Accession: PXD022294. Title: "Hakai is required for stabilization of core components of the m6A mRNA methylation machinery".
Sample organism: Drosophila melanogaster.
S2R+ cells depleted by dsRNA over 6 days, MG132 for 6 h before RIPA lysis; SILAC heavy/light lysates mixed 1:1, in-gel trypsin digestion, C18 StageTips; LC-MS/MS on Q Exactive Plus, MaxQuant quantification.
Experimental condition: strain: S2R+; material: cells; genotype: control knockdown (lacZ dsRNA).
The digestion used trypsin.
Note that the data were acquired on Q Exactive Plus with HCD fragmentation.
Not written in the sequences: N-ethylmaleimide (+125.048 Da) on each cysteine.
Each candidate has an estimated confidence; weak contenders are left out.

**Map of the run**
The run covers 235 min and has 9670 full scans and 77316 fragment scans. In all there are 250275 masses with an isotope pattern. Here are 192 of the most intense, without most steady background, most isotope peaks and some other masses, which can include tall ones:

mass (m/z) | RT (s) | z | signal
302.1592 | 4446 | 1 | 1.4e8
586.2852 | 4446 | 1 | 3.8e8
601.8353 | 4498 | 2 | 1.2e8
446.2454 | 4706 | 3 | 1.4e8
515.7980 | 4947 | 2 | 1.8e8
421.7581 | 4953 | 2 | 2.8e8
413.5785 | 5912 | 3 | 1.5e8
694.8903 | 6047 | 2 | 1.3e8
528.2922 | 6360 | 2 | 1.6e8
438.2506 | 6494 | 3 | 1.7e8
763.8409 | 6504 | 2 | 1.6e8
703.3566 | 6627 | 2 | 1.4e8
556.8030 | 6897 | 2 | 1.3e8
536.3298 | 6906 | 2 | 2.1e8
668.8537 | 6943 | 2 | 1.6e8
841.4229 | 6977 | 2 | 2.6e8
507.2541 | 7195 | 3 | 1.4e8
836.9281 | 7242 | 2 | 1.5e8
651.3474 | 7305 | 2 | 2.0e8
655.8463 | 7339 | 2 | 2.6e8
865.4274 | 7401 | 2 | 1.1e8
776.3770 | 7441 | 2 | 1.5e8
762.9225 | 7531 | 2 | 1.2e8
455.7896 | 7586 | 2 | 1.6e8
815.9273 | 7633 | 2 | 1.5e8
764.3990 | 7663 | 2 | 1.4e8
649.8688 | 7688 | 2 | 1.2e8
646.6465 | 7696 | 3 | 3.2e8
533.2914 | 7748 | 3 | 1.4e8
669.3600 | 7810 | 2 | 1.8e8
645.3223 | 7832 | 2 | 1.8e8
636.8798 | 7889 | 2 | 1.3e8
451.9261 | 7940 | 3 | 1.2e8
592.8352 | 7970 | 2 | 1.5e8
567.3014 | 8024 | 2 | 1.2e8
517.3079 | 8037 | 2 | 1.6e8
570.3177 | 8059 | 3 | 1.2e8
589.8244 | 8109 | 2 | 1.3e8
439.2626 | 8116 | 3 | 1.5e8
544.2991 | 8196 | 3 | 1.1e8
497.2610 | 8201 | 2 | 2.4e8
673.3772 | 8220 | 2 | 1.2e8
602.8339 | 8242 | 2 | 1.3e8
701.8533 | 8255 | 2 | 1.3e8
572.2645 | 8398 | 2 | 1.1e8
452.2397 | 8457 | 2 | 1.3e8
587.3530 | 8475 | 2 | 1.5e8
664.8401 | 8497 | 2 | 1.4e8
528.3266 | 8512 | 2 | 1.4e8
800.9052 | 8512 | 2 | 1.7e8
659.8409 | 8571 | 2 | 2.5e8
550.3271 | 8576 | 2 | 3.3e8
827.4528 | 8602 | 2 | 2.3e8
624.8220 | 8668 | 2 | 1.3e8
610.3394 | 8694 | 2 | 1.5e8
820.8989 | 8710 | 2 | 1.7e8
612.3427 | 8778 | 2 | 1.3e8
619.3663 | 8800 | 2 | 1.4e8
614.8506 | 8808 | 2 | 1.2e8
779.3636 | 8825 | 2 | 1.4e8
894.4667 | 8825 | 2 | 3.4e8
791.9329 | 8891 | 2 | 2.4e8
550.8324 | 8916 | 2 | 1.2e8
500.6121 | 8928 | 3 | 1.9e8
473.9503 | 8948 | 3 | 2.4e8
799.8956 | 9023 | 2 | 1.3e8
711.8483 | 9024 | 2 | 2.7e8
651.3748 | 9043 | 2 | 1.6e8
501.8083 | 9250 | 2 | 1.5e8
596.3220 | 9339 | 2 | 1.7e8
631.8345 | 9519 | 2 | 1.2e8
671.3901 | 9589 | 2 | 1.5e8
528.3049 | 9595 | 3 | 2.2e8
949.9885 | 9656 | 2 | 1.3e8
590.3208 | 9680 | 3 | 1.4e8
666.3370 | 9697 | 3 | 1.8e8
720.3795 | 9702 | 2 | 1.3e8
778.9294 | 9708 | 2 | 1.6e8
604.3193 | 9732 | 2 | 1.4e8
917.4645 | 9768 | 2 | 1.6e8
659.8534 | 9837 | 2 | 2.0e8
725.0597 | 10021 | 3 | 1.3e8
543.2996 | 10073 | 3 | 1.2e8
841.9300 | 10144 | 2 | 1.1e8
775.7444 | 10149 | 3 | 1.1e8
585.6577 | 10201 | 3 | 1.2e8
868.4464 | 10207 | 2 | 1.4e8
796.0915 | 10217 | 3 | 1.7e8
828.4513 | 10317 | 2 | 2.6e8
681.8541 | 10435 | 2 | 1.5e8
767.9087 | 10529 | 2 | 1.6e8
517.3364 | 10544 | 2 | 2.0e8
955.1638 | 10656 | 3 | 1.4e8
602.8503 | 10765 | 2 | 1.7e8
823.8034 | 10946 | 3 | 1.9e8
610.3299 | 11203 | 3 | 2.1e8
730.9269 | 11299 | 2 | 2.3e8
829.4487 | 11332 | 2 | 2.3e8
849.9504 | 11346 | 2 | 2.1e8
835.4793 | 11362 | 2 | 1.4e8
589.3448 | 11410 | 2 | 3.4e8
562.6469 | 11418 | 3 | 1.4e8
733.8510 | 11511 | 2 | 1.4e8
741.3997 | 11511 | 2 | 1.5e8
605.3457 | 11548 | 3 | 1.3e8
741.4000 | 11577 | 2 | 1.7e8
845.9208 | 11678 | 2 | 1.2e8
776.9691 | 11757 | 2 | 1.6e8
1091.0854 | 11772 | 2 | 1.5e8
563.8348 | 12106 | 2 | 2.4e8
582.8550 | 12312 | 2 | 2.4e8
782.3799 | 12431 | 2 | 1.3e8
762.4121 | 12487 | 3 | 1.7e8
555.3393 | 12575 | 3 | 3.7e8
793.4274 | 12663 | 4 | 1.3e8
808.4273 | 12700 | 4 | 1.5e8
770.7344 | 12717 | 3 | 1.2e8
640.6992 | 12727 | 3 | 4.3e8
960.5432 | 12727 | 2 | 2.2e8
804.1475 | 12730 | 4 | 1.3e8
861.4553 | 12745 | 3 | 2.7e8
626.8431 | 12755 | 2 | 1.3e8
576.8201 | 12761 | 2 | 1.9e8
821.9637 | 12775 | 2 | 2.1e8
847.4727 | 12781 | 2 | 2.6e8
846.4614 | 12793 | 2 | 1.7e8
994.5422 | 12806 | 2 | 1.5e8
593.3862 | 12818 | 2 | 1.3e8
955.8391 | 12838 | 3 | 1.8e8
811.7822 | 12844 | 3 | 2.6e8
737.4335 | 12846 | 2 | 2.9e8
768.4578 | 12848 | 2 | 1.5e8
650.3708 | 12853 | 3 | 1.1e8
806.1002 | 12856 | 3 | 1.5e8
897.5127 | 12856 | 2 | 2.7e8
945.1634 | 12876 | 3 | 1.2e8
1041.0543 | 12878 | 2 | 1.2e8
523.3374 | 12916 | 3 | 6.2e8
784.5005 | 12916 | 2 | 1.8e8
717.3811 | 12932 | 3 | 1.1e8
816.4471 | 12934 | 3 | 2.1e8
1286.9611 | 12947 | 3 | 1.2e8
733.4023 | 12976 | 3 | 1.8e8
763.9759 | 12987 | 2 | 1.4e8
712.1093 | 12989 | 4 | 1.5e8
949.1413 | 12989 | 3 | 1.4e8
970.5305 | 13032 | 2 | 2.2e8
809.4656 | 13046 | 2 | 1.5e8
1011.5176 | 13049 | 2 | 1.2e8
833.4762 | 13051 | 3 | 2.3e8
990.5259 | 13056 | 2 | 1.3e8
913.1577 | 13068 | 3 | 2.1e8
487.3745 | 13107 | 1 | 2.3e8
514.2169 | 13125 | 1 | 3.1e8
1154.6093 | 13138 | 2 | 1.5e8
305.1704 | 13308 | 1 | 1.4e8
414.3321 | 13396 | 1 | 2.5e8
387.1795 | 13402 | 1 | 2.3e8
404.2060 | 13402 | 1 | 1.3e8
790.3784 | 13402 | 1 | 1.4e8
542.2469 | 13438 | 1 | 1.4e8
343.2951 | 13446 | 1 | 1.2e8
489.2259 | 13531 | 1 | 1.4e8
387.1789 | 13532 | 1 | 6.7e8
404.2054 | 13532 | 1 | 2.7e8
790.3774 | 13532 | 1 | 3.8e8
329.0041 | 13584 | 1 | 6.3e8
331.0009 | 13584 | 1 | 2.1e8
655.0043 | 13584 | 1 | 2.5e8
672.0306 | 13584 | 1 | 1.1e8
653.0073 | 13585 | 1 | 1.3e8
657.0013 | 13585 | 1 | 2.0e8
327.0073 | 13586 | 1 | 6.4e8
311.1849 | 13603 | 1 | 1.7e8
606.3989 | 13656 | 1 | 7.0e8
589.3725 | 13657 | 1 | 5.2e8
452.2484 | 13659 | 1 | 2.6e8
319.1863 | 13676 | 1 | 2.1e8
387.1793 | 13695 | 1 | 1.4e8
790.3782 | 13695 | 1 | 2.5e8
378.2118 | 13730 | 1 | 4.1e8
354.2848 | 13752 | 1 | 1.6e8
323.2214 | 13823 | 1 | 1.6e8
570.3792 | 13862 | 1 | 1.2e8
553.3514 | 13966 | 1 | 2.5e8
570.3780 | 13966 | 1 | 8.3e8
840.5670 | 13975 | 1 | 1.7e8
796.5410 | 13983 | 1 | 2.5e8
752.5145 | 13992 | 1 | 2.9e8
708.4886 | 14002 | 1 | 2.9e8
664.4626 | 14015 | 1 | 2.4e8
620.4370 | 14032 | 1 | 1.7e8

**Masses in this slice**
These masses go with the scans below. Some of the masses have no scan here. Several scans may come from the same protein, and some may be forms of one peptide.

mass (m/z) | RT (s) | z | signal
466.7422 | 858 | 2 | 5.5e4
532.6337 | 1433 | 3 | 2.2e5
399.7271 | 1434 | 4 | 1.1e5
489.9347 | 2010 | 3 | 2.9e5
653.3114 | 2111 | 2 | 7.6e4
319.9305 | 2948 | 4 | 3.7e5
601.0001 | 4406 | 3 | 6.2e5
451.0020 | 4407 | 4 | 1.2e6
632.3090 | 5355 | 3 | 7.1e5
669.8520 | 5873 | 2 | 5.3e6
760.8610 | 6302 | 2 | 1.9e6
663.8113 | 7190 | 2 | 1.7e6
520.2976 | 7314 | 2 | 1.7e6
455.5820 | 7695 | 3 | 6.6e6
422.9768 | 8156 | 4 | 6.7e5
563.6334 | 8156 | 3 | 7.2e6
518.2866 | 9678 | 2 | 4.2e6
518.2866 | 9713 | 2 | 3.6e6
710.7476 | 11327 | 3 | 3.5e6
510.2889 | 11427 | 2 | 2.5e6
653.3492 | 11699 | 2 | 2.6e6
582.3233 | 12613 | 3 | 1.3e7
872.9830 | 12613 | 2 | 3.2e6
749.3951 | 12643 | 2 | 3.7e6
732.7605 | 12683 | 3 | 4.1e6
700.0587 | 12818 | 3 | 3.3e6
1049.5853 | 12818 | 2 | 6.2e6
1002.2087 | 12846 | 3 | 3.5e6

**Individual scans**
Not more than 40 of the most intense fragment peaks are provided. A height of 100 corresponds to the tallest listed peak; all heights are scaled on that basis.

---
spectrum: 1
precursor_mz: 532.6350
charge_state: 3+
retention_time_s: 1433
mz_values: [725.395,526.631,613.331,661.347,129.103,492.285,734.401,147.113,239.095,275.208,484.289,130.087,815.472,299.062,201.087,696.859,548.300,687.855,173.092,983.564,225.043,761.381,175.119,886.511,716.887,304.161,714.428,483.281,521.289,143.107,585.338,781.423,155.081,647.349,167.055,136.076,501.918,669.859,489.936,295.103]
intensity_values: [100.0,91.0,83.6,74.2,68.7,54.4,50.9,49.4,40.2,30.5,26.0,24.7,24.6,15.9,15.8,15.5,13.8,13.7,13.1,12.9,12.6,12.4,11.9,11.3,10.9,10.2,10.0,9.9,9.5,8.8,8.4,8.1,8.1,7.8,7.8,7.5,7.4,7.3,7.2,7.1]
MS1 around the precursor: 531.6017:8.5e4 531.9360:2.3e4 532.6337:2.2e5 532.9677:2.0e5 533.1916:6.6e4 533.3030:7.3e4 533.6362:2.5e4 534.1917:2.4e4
Ions assigned:
- 129.103: y1-H2O
- 130.087: y1-NH3
- 147.113: y1
- 155.081: int. AT-H2O
- 173.092: int. AT
- 275.208: y2
- 483.281: y9-H2O^2
- 484.289: b4
- 492.285: y9^2
- 526.631: prec-H2O^3
- 548.300: b10^2
- 585.338: a5
- 613.331: b5
- 661.347: b12^2
- 714.428: y6
- 716.887: b13-NH3^2
- 725.395: b13^2
- 781.423: b7
- 815.472: y7
- 886.511: y8
- 983.564: y9
Peptide call: RVEVEPATGRPEKK
Confidence: 99%

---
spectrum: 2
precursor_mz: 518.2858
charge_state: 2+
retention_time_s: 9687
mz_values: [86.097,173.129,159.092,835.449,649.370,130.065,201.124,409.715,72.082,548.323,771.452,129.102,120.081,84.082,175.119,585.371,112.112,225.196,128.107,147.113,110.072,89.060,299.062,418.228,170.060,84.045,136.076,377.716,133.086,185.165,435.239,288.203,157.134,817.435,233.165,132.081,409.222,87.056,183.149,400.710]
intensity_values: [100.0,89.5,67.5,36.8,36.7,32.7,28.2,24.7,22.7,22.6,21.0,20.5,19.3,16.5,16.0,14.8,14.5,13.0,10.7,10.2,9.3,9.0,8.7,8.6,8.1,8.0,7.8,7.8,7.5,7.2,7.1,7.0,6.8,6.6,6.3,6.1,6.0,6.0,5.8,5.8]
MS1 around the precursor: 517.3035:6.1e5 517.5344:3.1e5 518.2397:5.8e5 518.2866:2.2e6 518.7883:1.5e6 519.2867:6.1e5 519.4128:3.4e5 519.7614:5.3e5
Ions assigned:
- 86.097: immonium L/I
- 159.092: immonium W
- 173.129: a2
- 175.119: y1
- 201.124: b2
- 288.203: y2
- 409.222: y6-H2O^2
- 409.715: y6-NH3^2
- 418.228: y6^2
- 435.239: y3
- 548.323: y4
- 585.371: y5-CH4SO
- 649.370: y5
- 771.452: y6-CH4SO
- 817.435: y6-H2O
- 835.449: y6
Peptide call: SLWTLM(ox)IR
Confidence: 99%

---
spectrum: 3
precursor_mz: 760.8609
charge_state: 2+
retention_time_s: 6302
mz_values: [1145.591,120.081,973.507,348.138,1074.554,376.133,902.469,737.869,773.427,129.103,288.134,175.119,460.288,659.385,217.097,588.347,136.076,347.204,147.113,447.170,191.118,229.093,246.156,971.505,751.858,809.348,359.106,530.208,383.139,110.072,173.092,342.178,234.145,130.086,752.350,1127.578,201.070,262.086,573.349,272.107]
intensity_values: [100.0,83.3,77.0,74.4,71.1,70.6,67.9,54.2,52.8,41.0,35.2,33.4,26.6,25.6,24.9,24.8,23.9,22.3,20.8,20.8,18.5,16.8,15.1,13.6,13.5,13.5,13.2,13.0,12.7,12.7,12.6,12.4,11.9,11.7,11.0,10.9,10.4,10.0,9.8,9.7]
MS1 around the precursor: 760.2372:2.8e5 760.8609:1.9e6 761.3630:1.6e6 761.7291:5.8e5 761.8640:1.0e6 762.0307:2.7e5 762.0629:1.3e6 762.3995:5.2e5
Ions assigned:
- 120.081: immonium F
- 173.092: int. AT
- 175.119: y1
- 246.156: y2
- 347.204: y3
- 348.138: a2
- 376.133: b2
- 447.170: b3
- 460.288: y4
- 530.208: b4-H2O
- 588.347: y5
- 659.385: y6
- 751.858: prec-H2O^2
- 752.350: prec-NH3^2
- 773.427: y7
- 902.469: y8
- 973.507: y9
- 1074.554: y10
- 1127.578: y11-H2O
- 1145.591: y11
Peptide call: FCATAENAQLTAR
Confidence: 99%

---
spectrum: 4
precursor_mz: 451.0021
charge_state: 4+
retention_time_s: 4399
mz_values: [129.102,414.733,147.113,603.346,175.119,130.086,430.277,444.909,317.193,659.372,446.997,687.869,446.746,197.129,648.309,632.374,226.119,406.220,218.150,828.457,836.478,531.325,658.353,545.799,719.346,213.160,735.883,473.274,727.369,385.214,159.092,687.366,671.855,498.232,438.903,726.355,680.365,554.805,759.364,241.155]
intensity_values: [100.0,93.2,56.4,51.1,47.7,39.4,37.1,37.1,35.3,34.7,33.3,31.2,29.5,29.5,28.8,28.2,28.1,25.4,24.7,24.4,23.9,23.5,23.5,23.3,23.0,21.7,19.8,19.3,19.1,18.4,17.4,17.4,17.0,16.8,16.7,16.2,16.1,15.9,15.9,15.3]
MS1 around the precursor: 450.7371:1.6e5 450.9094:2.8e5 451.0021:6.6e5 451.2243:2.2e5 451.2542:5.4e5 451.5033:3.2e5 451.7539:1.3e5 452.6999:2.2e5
Ions assigned:
- 129.102: y1-H2O
- 130.086: y1-NH3
- 147.113: y1
- 159.092: immonium W
- 218.150: y2
- 406.220: y8-NH3^2
- 414.733: y8^2
- 446.746: prec-NH3^4
- 446.997: prec-NH3^4+i
- 498.232: int. PQSGQ
- 603.346: y6
- 671.855: b12^2
- 687.366: y13^2
- 727.369: b13-NH3^2
- 735.883: b13^2
- 828.457: y8
- 836.478: b7
Peptide call: KLWSAHLHPQSGQIAK
Confidence: 99%
Another precursor seems to contribute: TRFNEATTLAAR (3+), giving y1 175.119, y3 317.193, y4 430.277, y5 531.325, y6 632.374, b5 648.309, b6 719.346

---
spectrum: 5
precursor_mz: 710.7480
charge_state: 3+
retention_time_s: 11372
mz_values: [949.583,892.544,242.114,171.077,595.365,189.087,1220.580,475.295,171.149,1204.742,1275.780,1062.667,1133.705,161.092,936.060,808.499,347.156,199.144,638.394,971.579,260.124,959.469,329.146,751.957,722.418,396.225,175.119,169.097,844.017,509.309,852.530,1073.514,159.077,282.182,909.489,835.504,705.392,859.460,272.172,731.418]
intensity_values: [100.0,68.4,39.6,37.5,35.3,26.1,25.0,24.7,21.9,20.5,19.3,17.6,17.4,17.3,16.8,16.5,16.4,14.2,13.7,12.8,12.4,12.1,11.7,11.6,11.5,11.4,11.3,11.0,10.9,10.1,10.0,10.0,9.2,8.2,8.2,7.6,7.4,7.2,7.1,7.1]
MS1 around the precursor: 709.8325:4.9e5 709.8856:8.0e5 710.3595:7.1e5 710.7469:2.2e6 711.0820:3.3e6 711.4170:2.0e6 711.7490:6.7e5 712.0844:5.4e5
Ions assigned:
- 159.077: int. AS
- 161.092: a2
- 169.097: int. PA
- 171.077: b2-H2O
- 175.119: y1
- 189.087: b2
- 242.114: b3-H2O
- 260.124: b3
- 272.172: y2
- 282.182: int. PAL
- 329.146: b4-H2O
- 347.156: b4
- 396.225: int. PALN
- 475.295: y8^2
- 509.309: int. PALNL
- 638.394: y12^2
- 751.957: y14^2
- 808.499: y15^2
- 835.504: y7-NH3
- 844.017: y16^2
- 852.530: y7
- 892.544: y17^2
- 936.060: y18^2
- 949.583: y8
- 971.579: y19^2
- 1062.667: y9
- 1133.705: y10
- 1204.742: y11
- 1275.780: y12
Peptide call: STASPALNLAAALPPKELIPR
Confidence: 99%

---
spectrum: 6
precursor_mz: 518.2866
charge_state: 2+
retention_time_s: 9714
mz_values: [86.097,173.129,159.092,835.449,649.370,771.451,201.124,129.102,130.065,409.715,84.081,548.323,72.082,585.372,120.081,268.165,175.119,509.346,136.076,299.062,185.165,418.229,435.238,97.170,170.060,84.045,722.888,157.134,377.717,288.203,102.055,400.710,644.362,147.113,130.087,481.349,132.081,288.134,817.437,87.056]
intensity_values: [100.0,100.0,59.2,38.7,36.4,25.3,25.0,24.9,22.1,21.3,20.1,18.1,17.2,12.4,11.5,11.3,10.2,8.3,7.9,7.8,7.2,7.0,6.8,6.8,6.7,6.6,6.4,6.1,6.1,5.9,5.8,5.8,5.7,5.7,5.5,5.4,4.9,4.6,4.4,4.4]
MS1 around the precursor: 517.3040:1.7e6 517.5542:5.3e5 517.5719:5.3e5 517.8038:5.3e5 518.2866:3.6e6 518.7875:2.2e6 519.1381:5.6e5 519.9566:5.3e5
Same precursor as scan 2 and at about the same time. The peaks in common include scan 2's b2, y1, y2, y3, y4, y5, y6 and y6^2.
Ions assigned:
- 86.097: immonium L/I
- 159.092: immonium W
- 173.129: a2
- 175.119: y1
- 201.124: b2
- 288.134: int. WT
- 288.203: y2
- 409.715: y6-NH3^2
- 418.229: y6^2
- 435.238: y3
- 548.323: y4
- 585.372: y5-CH4SO
- 649.370: y5
- 771.451: y6-CH4SO
- 817.437: y6-H2O
- 835.449: y6
Peptide call: SLWTLM(ox)IR
Confidence: 99%

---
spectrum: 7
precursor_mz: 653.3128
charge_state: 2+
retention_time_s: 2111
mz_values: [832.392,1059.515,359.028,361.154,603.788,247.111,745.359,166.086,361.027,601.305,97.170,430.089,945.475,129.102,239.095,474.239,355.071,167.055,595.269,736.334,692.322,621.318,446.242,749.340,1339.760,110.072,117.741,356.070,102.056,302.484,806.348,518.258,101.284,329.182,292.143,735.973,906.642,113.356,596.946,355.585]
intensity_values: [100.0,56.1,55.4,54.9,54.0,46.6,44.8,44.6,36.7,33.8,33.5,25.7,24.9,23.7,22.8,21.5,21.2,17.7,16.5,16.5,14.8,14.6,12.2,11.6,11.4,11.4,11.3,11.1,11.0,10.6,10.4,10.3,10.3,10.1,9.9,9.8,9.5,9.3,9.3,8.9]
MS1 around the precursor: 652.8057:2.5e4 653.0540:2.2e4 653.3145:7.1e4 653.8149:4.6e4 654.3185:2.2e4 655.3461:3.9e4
Ions assigned:
- 247.111: b2
- 361.154: b3
- 446.242: a4
- 474.239: b4
- 595.269: y11-NH3^2
- 601.305: y5
- 621.318: prec-CH4SO^2
- 745.359: y7
- 832.392: y8
- 945.475: y9
- 1059.515: y10
Peptide call: VM(ox)NLSGSPQSNR
Confidence: 99%

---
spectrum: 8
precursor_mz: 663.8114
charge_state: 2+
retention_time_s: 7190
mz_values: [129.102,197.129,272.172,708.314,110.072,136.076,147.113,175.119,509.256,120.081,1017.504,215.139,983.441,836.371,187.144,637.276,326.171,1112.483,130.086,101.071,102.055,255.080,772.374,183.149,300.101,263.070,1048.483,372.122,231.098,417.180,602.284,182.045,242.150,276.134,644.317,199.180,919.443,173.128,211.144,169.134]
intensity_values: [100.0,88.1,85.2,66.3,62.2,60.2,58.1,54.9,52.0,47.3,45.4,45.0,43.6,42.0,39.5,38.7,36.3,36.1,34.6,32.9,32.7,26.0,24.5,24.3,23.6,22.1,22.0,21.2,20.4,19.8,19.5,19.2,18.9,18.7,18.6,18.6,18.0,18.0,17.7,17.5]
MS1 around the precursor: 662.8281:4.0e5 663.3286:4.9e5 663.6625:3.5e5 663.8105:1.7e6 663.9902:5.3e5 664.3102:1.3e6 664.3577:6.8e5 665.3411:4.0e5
Ions assigned:
- 101.071: immonium Q
- 102.055: immonium E
- 120.081: immonium F
- 175.119: y1
- 187.144: a2
- 197.129: b2-H2O
- 215.139: b2
- 326.171: b3-H2O
- 602.284: b5-NH3
- 637.276: y4
- 644.317: y5-CH4SO
- 708.314: y5
- 772.374: y6-CH4SO
- 836.371: y6
- 919.443: y7-CH4SO
- 983.441: y7
- 1048.483: y8-CH4SO
- 1112.483: y8
Peptide call: ITEFQAWM(ox)ER
Confidence: 99%

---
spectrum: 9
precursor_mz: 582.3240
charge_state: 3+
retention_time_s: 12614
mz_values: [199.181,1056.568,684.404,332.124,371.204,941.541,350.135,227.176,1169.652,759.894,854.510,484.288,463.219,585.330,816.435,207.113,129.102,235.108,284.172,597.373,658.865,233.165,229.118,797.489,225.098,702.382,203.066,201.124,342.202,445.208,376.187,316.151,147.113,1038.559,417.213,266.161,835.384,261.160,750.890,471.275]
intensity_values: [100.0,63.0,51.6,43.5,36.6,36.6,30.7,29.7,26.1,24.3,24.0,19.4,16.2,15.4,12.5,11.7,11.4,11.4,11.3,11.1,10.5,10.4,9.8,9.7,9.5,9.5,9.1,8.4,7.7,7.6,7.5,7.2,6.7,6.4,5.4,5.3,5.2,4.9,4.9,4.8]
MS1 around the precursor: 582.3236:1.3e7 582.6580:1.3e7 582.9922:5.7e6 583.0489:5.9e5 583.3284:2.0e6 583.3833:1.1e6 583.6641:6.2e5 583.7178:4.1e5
Ions assigned:
- 129.102: y1-H2O
- 147.113: y1
- 199.181: a2
- 201.124: int. IS
- 203.066: int. DS
- 207.113: int. SF-CO
- 225.098: int. SH
- 227.176: b2
- 229.118: int. LD
- 233.165: int. FL-CO
- 235.108: int. SF
- 261.160: int. FL
- 266.161: y2-H2O
- 284.172: y2
- 316.151: int. LDS
- 332.124: int. DSF-H2O
- 342.202: b3
- 350.135: int. DSF
- 371.204: y3
- 376.187: int. FLD
- 463.219: int. LDSF
- 471.275: y9^2
- 484.288: y4
- 585.330: y11^2
- 597.373: y5
- 658.865: y12^2
- 684.404: y6
- 702.382: y13^2
- 750.890: y14-H2O^2
- 759.894: y14^2
- 797.489: y7
- 816.435: y15^2
- 854.510: y8
- 941.541: y9
- 1038.559: y10-H2O
- 1056.568: y10
- 1169.652: y11
Peptide call: ILDSFLDSGISLISHK
Confidence: 90%

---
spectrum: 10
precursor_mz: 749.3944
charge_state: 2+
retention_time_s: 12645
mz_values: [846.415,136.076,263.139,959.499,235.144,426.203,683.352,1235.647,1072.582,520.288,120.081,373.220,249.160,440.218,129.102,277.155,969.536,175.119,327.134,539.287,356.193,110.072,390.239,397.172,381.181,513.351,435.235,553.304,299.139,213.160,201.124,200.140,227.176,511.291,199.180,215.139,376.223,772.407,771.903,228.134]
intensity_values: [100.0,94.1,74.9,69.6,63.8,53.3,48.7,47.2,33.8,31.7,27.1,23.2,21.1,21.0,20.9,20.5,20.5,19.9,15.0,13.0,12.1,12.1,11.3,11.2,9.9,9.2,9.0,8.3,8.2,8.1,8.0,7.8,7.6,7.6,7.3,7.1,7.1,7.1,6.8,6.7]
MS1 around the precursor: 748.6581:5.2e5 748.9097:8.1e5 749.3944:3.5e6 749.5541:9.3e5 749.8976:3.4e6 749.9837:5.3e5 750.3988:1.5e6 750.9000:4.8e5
Ions assigned:
- 120.081: immonium F
- 136.076: immonium Y
- 175.119: y1
- 199.180: int. LL-CO
- 227.176: int. LL
- 235.144: a2
- 249.160: int. YL-CO
- 263.139: b2
- 277.155: int. YL
- 299.139: int. YY-CO
- 327.134: int. YY
- 356.193: y3-NH3
- 373.220: y3
- 390.239: int. YLL
- 426.203: b3
- 440.218: int. YYL
- 511.291: a4
- 520.288: y4
- 539.287: b4
- 553.304: int. YYLL
- 683.352: y5
- 846.415: y6
- 959.499: y7
- 1072.582: y8
- 1235.647: y9
Peptide call: VYYLLYYFPTR
Confidence: 99%

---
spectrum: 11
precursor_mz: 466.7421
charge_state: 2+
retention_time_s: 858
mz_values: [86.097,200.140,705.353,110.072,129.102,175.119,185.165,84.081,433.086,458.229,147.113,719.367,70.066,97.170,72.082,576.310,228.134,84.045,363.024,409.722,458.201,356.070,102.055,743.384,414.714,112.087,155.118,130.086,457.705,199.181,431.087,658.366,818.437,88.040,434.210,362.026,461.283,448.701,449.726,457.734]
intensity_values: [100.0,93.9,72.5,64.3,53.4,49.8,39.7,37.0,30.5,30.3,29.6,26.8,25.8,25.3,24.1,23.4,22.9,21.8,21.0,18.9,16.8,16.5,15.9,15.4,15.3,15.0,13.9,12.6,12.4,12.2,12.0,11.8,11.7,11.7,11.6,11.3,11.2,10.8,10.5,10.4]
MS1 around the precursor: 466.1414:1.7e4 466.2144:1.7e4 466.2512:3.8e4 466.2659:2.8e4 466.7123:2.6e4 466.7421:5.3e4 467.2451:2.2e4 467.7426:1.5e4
Ions assigned:
- 84.045: immonium E-H2O
- 84.081: immonium K-NH3
- 86.097: immonium L/I
- 88.040: immonium D
- 102.055: immonium E
- 112.087: immonium R-NH3
- 175.119: y1
- 200.140: a2
- 228.134: b2
- 409.722: y7^2
- 457.734: prec-H2O^2
- 458.229: prec-NH3^2
- 461.283: y4
- 576.310: y5
- 705.353: y6
- 818.437: y7
Peptide call: NLEDGTKR
Confidence: 85%

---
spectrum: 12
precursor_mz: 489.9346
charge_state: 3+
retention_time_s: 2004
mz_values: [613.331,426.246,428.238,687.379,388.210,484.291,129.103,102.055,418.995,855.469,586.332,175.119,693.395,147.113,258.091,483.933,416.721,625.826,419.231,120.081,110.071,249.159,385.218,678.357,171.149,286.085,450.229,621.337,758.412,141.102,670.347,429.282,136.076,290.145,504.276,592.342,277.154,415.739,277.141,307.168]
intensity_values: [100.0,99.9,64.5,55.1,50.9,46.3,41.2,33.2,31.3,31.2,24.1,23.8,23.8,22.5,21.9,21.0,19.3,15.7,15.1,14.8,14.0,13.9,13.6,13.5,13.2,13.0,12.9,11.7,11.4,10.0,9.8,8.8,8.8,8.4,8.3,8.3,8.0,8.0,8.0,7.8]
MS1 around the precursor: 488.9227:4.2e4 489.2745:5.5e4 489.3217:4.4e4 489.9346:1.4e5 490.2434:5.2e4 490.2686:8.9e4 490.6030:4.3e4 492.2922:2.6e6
Against scan 1, this peptide measures about 128.10 Da lighter. The peaks in common include scan 1's b4, b5 and y1. Shifted by that mass, divided by the ion's charge: that scan's y6 to 586.332 (y5 here), y7 to 687.379 (y6 here), y8 to 758.412 (y7 here), y9 to 855.469 (y8 here), y9^2 to 428.238 (y8^2 here).
Ions assigned:
- 102.055: immonium E
- 120.081: b2-NH3^2
- 129.103: y1-H2O
- 147.113: y1
- 307.168: b5^2
- 385.218: b3
- 419.231: y8-H2O^2
- 428.238: y8^2
- 483.933: prec-H2O^3
- 484.291: b4
- 586.332: y5
- 613.331: b5
- 670.347: y6-NH3
- 687.379: y6
- 758.412: y7
- 855.469: y8
Peptide call: RVEVEPATGRPEK
Confidence: 99%

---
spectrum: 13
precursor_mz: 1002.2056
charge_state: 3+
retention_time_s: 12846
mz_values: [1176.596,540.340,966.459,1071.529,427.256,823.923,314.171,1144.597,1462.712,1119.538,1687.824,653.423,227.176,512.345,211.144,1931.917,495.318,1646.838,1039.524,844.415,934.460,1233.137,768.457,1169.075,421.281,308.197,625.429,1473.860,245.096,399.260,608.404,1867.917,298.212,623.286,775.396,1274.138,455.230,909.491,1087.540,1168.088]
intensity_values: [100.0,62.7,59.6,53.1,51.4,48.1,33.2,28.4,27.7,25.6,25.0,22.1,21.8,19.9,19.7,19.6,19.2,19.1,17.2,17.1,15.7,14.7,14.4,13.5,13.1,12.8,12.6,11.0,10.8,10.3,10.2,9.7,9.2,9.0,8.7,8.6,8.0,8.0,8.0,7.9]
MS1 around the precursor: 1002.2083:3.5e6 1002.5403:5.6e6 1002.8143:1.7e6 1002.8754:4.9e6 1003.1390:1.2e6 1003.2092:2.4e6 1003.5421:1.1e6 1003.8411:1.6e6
Ions assigned:
- 211.144: int. LP
- 227.176: b2
- 245.096: int. PM(ox)
- 298.212: b3
- 308.197: int. PLP
- 314.171: int. LAE
- 399.260: a4
- 421.281: int. LPLP
- 427.256: b4
- 455.230: int. PLPM(ox)
- 512.345: a5
- 540.340: b5
- 625.429: a6
- 653.423: b6
- 844.415: y13^2
- 909.491: y7
- 934.460: y15-CH4SO^2
- 966.459: y15^2
- 1039.524: y17-CH4SO^2
- 1071.529: y17^2
- 1144.597: y19-CH4SO^2
- 1168.088: y19-NH3^2
- 1176.596: y19^2
- 1233.137: y20^2
- 1462.712: y11
- 1687.824: y13
- 1867.917: y15-CH4SO
- 1931.917: y15
Peptide call: LLAELLPLPLPM(ox)PQPLCDQLQQQHK
Confidence: 90%

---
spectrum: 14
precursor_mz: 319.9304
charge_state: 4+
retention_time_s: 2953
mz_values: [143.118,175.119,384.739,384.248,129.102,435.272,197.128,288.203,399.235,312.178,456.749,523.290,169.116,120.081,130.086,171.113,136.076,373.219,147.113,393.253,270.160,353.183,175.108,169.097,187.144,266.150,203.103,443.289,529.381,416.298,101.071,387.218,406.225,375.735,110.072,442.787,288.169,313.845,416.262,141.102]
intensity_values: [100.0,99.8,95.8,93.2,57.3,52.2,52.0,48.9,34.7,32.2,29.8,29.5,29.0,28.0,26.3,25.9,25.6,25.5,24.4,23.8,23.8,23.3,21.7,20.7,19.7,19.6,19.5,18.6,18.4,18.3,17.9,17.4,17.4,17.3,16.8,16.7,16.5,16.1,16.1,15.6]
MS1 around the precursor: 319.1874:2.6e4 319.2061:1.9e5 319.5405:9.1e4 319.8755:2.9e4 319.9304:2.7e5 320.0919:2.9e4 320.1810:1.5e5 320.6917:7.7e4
Ions assigned:
- 110.072: immonium H
- 141.102: a2
- 169.097: b2
- 175.119: y1
- 266.150: b3
- 312.178: y2
- 406.225: y6^2
- 456.749: y7^2
Peptide call: APPVTEELKHR
Confidence: 99%

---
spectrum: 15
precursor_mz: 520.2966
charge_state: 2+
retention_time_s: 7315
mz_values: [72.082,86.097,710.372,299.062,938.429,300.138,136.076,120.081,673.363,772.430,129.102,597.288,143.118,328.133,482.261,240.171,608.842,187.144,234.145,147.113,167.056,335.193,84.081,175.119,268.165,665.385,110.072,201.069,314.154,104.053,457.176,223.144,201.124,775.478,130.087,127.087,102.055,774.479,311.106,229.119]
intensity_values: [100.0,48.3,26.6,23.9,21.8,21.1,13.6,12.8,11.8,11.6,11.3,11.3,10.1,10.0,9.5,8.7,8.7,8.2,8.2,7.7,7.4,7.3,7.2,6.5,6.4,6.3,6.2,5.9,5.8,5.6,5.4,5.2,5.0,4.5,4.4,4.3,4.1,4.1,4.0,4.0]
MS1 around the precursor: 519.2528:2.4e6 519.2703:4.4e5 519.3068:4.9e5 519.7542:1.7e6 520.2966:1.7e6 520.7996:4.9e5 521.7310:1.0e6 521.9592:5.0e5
Ions assigned: no ion series assigned
Peptide call: no reliable match
A peptide near this m/z would explain some peaks: VCLDFTSK (2+), giving y1 147.113, y2 234.145, b2 328.133, y3 335.193, y4 482.261, y5 597.288, y6 710.372, y7 938.429

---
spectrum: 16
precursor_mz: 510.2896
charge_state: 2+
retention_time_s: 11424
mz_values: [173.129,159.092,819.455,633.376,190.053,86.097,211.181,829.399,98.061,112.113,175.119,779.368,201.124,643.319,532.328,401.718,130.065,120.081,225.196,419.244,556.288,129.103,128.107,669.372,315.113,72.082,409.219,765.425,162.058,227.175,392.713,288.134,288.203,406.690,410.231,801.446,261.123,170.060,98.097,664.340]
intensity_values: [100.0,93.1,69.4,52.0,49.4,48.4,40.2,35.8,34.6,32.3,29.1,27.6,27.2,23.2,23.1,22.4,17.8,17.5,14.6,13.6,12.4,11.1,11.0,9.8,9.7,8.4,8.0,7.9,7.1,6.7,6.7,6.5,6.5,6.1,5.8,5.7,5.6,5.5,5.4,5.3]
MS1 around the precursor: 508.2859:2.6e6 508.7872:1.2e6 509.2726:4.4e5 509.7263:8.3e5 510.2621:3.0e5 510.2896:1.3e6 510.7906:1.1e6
Relative to scan 2, this peptide measures about 15.99 Da lighter. The peaks in common include that scan's b2, y1 and y2. Shifted by that mass, divided by the ion's charge: that scan's y3 to 419.244, y4 to 532.328, y5 to 633.376, y6 to 819.455, y6^2 to 410.231.
Ions assigned:
- 86.097: immonium L/I
- 159.092: immonium W
- 173.129: a2
- 175.119: y1
- 201.124: b2
- 288.134: int. WT
- 288.203: y2
- 401.718: y6-NH3^2
- 410.231: y6^2
- 419.244: y3
- 532.328: y4
- 633.376: y5
- 801.446: y6-H2O
- 819.455: y6
Peptide call: SLWTLMIR
Confidence: 99%

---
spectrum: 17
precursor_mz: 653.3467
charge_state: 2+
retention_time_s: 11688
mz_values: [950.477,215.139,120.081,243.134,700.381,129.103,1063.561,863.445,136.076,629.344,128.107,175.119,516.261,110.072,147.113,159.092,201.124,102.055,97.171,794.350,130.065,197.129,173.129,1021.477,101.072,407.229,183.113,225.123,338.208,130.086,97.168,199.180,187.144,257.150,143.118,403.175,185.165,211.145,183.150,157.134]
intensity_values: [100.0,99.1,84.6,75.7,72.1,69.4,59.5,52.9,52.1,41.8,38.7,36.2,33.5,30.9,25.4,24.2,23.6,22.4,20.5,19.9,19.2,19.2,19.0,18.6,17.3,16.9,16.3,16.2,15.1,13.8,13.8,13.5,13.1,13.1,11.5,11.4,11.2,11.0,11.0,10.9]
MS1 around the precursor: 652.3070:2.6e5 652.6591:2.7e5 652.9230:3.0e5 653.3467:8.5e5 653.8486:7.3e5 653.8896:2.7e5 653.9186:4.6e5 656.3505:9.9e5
Ions assigned:
- 102.055: a1
- 136.076: immonium Y
- 173.129: int. LS-CO
- 175.119: y1
- 183.113: int. LS-H2O
- 201.124: int. LS
- 215.139: a2
- 225.123: b2-H2O
- 243.134: b2
- 338.208: b3-H2O
- 403.175: y2
- 516.261: y3
- 629.344: y4
- 700.381: y5
- 863.445: y6
- 950.477: y7
- 1063.561: y8
Peptide call: ELLSYAILCR
Confidence: 99%

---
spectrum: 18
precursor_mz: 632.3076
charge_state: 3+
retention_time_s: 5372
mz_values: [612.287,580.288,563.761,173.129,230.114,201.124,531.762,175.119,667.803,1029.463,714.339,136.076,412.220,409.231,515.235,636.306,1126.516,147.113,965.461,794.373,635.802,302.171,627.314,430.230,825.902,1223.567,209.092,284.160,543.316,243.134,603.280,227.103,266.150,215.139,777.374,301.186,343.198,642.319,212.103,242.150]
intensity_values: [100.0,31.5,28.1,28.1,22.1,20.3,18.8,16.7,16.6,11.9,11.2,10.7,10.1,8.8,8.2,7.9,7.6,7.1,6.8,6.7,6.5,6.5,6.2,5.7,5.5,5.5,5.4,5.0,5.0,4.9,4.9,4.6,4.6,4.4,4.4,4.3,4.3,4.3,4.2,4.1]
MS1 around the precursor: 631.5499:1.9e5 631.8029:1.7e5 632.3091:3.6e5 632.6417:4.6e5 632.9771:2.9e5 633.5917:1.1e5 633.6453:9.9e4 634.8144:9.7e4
Ions assigned:
- 173.129: a2
- 175.119: y1
- 201.124: b2
- 209.092: int. EP-H2O
- 212.103: int. TQ-H2O
- 215.139: int. LT
- 227.103: int. EP
- 230.114: int. TQ
- 242.150: int. QI
- 243.134: int. IE
- 266.150: int. PPA
- 284.160: b3-H2O
- 302.171: b3
- 343.198: int. LTQ
- 409.231: y3
- 412.220: b4-H2O
- 430.230: b4
- 515.235: y9^2
- 531.762: y10-CH4SO^2
- 543.316: b5
- 563.761: y10^2
- 580.288: y11-CH4SO^2
- 603.280: y11-H2O^2
- 612.287: y11^2
- 667.803: y12-H2O^2
- 714.339: y6
- 965.461: y9-CH4SO
- 1029.463: y9
- 1126.516: y10
- 1223.567: y11
Peptide call: SLTQIEPPPAM(ox)SAM(ox)PHR
Confidence: 99%

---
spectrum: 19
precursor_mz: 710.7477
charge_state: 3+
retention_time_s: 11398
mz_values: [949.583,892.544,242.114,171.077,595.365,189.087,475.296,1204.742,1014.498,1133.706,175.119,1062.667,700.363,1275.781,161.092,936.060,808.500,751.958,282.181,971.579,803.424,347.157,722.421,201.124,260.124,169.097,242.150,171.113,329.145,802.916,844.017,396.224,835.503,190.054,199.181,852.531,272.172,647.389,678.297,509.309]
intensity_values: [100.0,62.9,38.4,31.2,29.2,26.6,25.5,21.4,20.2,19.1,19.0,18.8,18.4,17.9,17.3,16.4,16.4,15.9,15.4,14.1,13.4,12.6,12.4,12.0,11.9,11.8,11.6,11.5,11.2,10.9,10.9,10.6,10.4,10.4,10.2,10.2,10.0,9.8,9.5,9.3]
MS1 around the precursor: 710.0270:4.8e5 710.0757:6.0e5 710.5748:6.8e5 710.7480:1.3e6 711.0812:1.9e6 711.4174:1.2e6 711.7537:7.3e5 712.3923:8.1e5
Same precursor as scan 5 and at about the same time. Recurring here: that scan's y11, y12, y14^2, y15^2, y16^2, y17^2, y18^2 and y19^2.
Ions assigned:
- 161.092: a2
- 169.097: int. PA
- 171.077: b2-H2O
- 175.119: y1
- 189.087: b2
- 242.114: b3-H2O
- 260.124: b3
- 272.172: y2
- 282.181: int. PAL
- 329.145: b4-H2O
- 347.157: b4
- 396.224: int. PALN
- 475.296: y8^2
- 509.309: int. PALNL
- 751.958: y14^2
- 808.500: y15^2
- 835.503: y7-NH3
- 844.017: y16^2
- 852.531: y7
- 892.544: y17^2
- 936.060: y18^2
- 949.583: y8
- 971.579: y19^2
- 1062.667: y9
- 1133.706: y10
- 1204.742: y11
- 1275.781: y12
Peptide call: STASPALNLAAALPPKELIPR
Confidence: 99%

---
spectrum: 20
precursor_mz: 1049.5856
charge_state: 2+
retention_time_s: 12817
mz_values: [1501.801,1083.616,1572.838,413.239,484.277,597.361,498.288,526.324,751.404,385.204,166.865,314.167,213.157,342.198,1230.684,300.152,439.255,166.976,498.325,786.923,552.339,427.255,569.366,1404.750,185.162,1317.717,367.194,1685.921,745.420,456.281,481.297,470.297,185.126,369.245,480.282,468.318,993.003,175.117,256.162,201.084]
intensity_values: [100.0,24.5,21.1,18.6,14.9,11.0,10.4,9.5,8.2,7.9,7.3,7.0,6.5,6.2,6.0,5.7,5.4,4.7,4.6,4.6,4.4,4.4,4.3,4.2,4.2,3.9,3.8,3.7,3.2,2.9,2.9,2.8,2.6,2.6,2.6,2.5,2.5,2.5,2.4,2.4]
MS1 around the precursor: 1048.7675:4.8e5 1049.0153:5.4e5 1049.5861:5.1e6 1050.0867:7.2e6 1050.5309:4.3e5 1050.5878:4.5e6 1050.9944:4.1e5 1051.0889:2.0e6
Ions assigned:
- 175.117: y1
- 185.162: a2
- 213.157: b2
- 342.198: b3
- 413.239: b4
- 484.277: int. ELLQ
- 498.325: a5
- 526.324: b5
- 569.366: a6
- 597.361: b6
- 745.420: y6
- 751.404: y13^2
- 786.923: y14^2
- 1083.616: y9
- 1230.684: y10
- 1317.717: y11
- 1404.750: y12
- 1501.801: y13
- 1572.838: y14
- 1685.921: y15
Peptide call: LVEALAPSSFPQLSELLQR
Confidence: 99%

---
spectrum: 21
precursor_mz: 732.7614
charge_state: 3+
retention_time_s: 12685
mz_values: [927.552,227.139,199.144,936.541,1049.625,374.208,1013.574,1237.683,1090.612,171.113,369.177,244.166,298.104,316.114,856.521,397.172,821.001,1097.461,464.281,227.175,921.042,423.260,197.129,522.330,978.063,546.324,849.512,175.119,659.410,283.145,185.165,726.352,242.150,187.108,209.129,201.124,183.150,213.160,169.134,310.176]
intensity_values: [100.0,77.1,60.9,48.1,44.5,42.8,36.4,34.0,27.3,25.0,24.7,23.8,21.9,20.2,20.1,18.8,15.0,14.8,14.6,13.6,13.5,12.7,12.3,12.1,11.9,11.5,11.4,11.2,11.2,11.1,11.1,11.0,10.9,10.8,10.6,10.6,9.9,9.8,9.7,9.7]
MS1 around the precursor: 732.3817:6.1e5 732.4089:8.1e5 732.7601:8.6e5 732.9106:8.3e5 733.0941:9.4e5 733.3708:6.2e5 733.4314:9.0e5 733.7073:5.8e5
Ions assigned:
- 171.113: b2
- 242.150: b3
- 546.324: y5
- 659.410: y6
- 821.001: y15^2
- 856.521: y16^2
- 921.042: y17^2
- 978.063: y18^2
- 1013.574: y19^2
Peptide call: AVANEAALSDLKQLILLQASK
Confidence: 90%

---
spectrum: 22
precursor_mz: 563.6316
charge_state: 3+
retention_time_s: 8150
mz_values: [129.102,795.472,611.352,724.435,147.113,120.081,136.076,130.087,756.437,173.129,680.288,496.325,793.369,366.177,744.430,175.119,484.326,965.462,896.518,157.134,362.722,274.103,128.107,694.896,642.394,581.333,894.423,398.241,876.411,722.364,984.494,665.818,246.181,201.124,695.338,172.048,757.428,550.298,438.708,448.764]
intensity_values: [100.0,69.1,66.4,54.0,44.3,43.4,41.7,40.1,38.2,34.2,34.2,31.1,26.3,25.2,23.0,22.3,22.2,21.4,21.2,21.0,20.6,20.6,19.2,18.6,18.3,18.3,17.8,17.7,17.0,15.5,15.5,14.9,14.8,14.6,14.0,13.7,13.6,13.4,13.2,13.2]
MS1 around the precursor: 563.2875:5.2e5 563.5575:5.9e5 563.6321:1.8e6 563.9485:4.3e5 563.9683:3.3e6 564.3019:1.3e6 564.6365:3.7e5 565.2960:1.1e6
Ions assigned:
- 129.102: y1-H2O
- 130.087: y1-NH3
- 136.076: immonium Y
- 147.113: y1
- 246.181: y2
- 274.103: b3
- 362.722: y6^2
- 366.177: int. IDH
- 398.241: y7^2
- 438.708: b8-H2O^2
- 448.764: y8^2
- 496.325: y4
- 611.352: y5
- 665.818: b12^2
- 680.288: b6
- 722.364: b13^2
- 724.435: y6
- 793.369: b7
- 795.472: y7
- 876.411: b8-H2O
- 894.423: b8
- 896.518: y8
- 965.462: b9
Peptide call: DGTYKDLTAIDHLVK
Confidence: 99%

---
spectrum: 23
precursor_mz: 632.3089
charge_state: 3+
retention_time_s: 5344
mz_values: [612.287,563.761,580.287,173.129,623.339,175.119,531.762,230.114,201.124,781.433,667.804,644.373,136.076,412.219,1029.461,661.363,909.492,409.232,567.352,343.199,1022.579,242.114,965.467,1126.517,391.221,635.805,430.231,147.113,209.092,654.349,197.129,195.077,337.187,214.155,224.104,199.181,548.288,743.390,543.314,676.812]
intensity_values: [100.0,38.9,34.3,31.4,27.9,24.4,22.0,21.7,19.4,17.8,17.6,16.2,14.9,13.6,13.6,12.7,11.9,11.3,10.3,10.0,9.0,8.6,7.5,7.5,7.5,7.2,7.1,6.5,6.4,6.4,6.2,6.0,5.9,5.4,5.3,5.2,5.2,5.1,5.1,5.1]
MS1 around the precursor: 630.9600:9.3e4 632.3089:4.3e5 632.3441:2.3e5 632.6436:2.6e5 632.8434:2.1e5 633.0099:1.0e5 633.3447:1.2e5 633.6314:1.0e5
The same precursor as scan 18 and at about the same time. The peaks in common include that scan's b4, b5, y1, y3, y9, y10, y10^2 and y11^2.
Ions assigned:
- 173.129: a2
- 175.119: y1
- 201.124: b2
- 230.114: int. TQ
- 343.199: int. LTQ
- 391.221: y3-H2O
- 409.232: y3
- 412.219: b4-H2O
- 430.231: b4
- 531.762: y10-CH4SO^2
- 543.314: b5
- 563.761: y10^2
- 580.287: y11-CH4SO^2
- 612.287: y11^2
- 654.349: b6-H2O
- 667.804: y12-H2O^2
- 676.812: y12^2
- 965.467: y9-CH4SO
- 1029.461: y9
- 1126.517: y10
Peptide call: SLTQIEPPPAM(ox)SAM(ox)PHR
Confidence: 99%

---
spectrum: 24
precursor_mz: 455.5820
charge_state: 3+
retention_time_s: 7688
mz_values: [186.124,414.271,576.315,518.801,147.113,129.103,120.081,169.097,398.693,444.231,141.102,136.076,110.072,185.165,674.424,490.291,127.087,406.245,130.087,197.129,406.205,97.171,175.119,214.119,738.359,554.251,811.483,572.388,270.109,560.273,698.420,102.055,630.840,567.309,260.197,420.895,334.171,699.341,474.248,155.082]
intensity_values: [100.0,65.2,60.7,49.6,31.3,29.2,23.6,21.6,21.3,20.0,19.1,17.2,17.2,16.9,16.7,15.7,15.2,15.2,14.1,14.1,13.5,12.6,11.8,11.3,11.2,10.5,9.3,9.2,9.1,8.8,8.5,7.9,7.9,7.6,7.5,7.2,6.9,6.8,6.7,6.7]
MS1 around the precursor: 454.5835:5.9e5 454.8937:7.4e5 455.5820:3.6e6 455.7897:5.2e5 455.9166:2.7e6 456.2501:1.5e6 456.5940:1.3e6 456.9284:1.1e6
Ions assigned:
- 110.072: immonium H
- 120.081: immonium F
- 127.087: int. GP-CO
- 129.103: y1-H2O
- 130.087: y1-NH3
- 141.102: int. PA-CO
- 147.113: y1
- 155.082: int. GP
- 169.097: int. PA
- 186.124: a2
- 214.119: b2
- 260.197: y2
- 270.109: int. DGP
- 406.245: y7^2
- 414.271: y4
- 490.291: y9^2
- 518.801: y10^2
- 567.309: y11-H2O^2
- 576.315: y11^2
- 674.424: y6
- 811.483: y7
Peptide call: NVDGPAHFIPGLK
Confidence: 99%

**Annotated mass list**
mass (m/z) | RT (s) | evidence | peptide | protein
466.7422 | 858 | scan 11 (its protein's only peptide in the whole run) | NLEDGTKR | CG3760 (rests on one peptide)
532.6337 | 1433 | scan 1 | RVEVEPATGRPEKK | vir
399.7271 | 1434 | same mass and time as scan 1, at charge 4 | RVEVEPATGRPEKK | vir
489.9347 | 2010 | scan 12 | RVEVEPATGRPEK | vir
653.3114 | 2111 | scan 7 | VM(ox)NLSGSPQSNR | vir
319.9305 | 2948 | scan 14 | APPVTEELKHR | vir
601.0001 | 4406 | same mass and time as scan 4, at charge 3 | KLWSAHLHPQSGQIAK | vir
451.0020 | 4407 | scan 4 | KLWSAHLHPQSGQIAK | vir
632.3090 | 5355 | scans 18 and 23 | SLTQIEPPPAM(ox)SAM(ox)PHR | vir
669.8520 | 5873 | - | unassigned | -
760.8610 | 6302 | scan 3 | FCATAENAQLTAR | vir
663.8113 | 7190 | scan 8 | ITEFQAWM(ox)ER | vir
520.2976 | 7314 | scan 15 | unassigned | -
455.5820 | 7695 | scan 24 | NVDGPAHFIPGLK | vir
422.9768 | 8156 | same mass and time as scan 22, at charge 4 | DGTYKDLTAIDHLVK | vir
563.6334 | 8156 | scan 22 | DGTYKDLTAIDHLVK | vir
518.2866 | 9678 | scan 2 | SLWTLM(ox)IR | vir
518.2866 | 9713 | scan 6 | SLWTLM(ox)IR | vir
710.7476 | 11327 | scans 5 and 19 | STASPALNLAAALPPKELIPR | vir
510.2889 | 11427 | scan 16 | SLWTLMIR | vir
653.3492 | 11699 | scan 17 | ELLSYAILCR | vir
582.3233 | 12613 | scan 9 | ILDSFLDSGISLISHK | vir
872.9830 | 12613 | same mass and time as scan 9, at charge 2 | ILDSFLDSGISLISHK | vir
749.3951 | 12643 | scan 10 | VYYLLYYFPTR | vir
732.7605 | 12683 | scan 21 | AVANEAALSDLKQLILLQASK | vir
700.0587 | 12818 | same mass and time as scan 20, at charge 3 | LVEALAPSSFPQLSELLQR | vir
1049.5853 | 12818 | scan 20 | LVEALAPSSFPQLSELLQR | vir
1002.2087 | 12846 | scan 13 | LLAELLPLPLPM(ox)PQPLCDQLQQQHK | vir

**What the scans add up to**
- Scans 1, 2, 3, 4, 5, 6, 7, 8, 9, 10, 12, 13, 14, 16, 17, 18, 19, 20, 21, 22, 23 and 24: 18 peptides of Protein virilizer (vir, Q9W1R5). These scans cover residues 1052-1062, 1119-1154, 1189-1196, 1201-1238, 1246-1280, 1374-1410, 1457-1466, 1489-1505, 1543-1563, 1618-1630, 1677-1688 and 1701-1714 of its 1854 residues.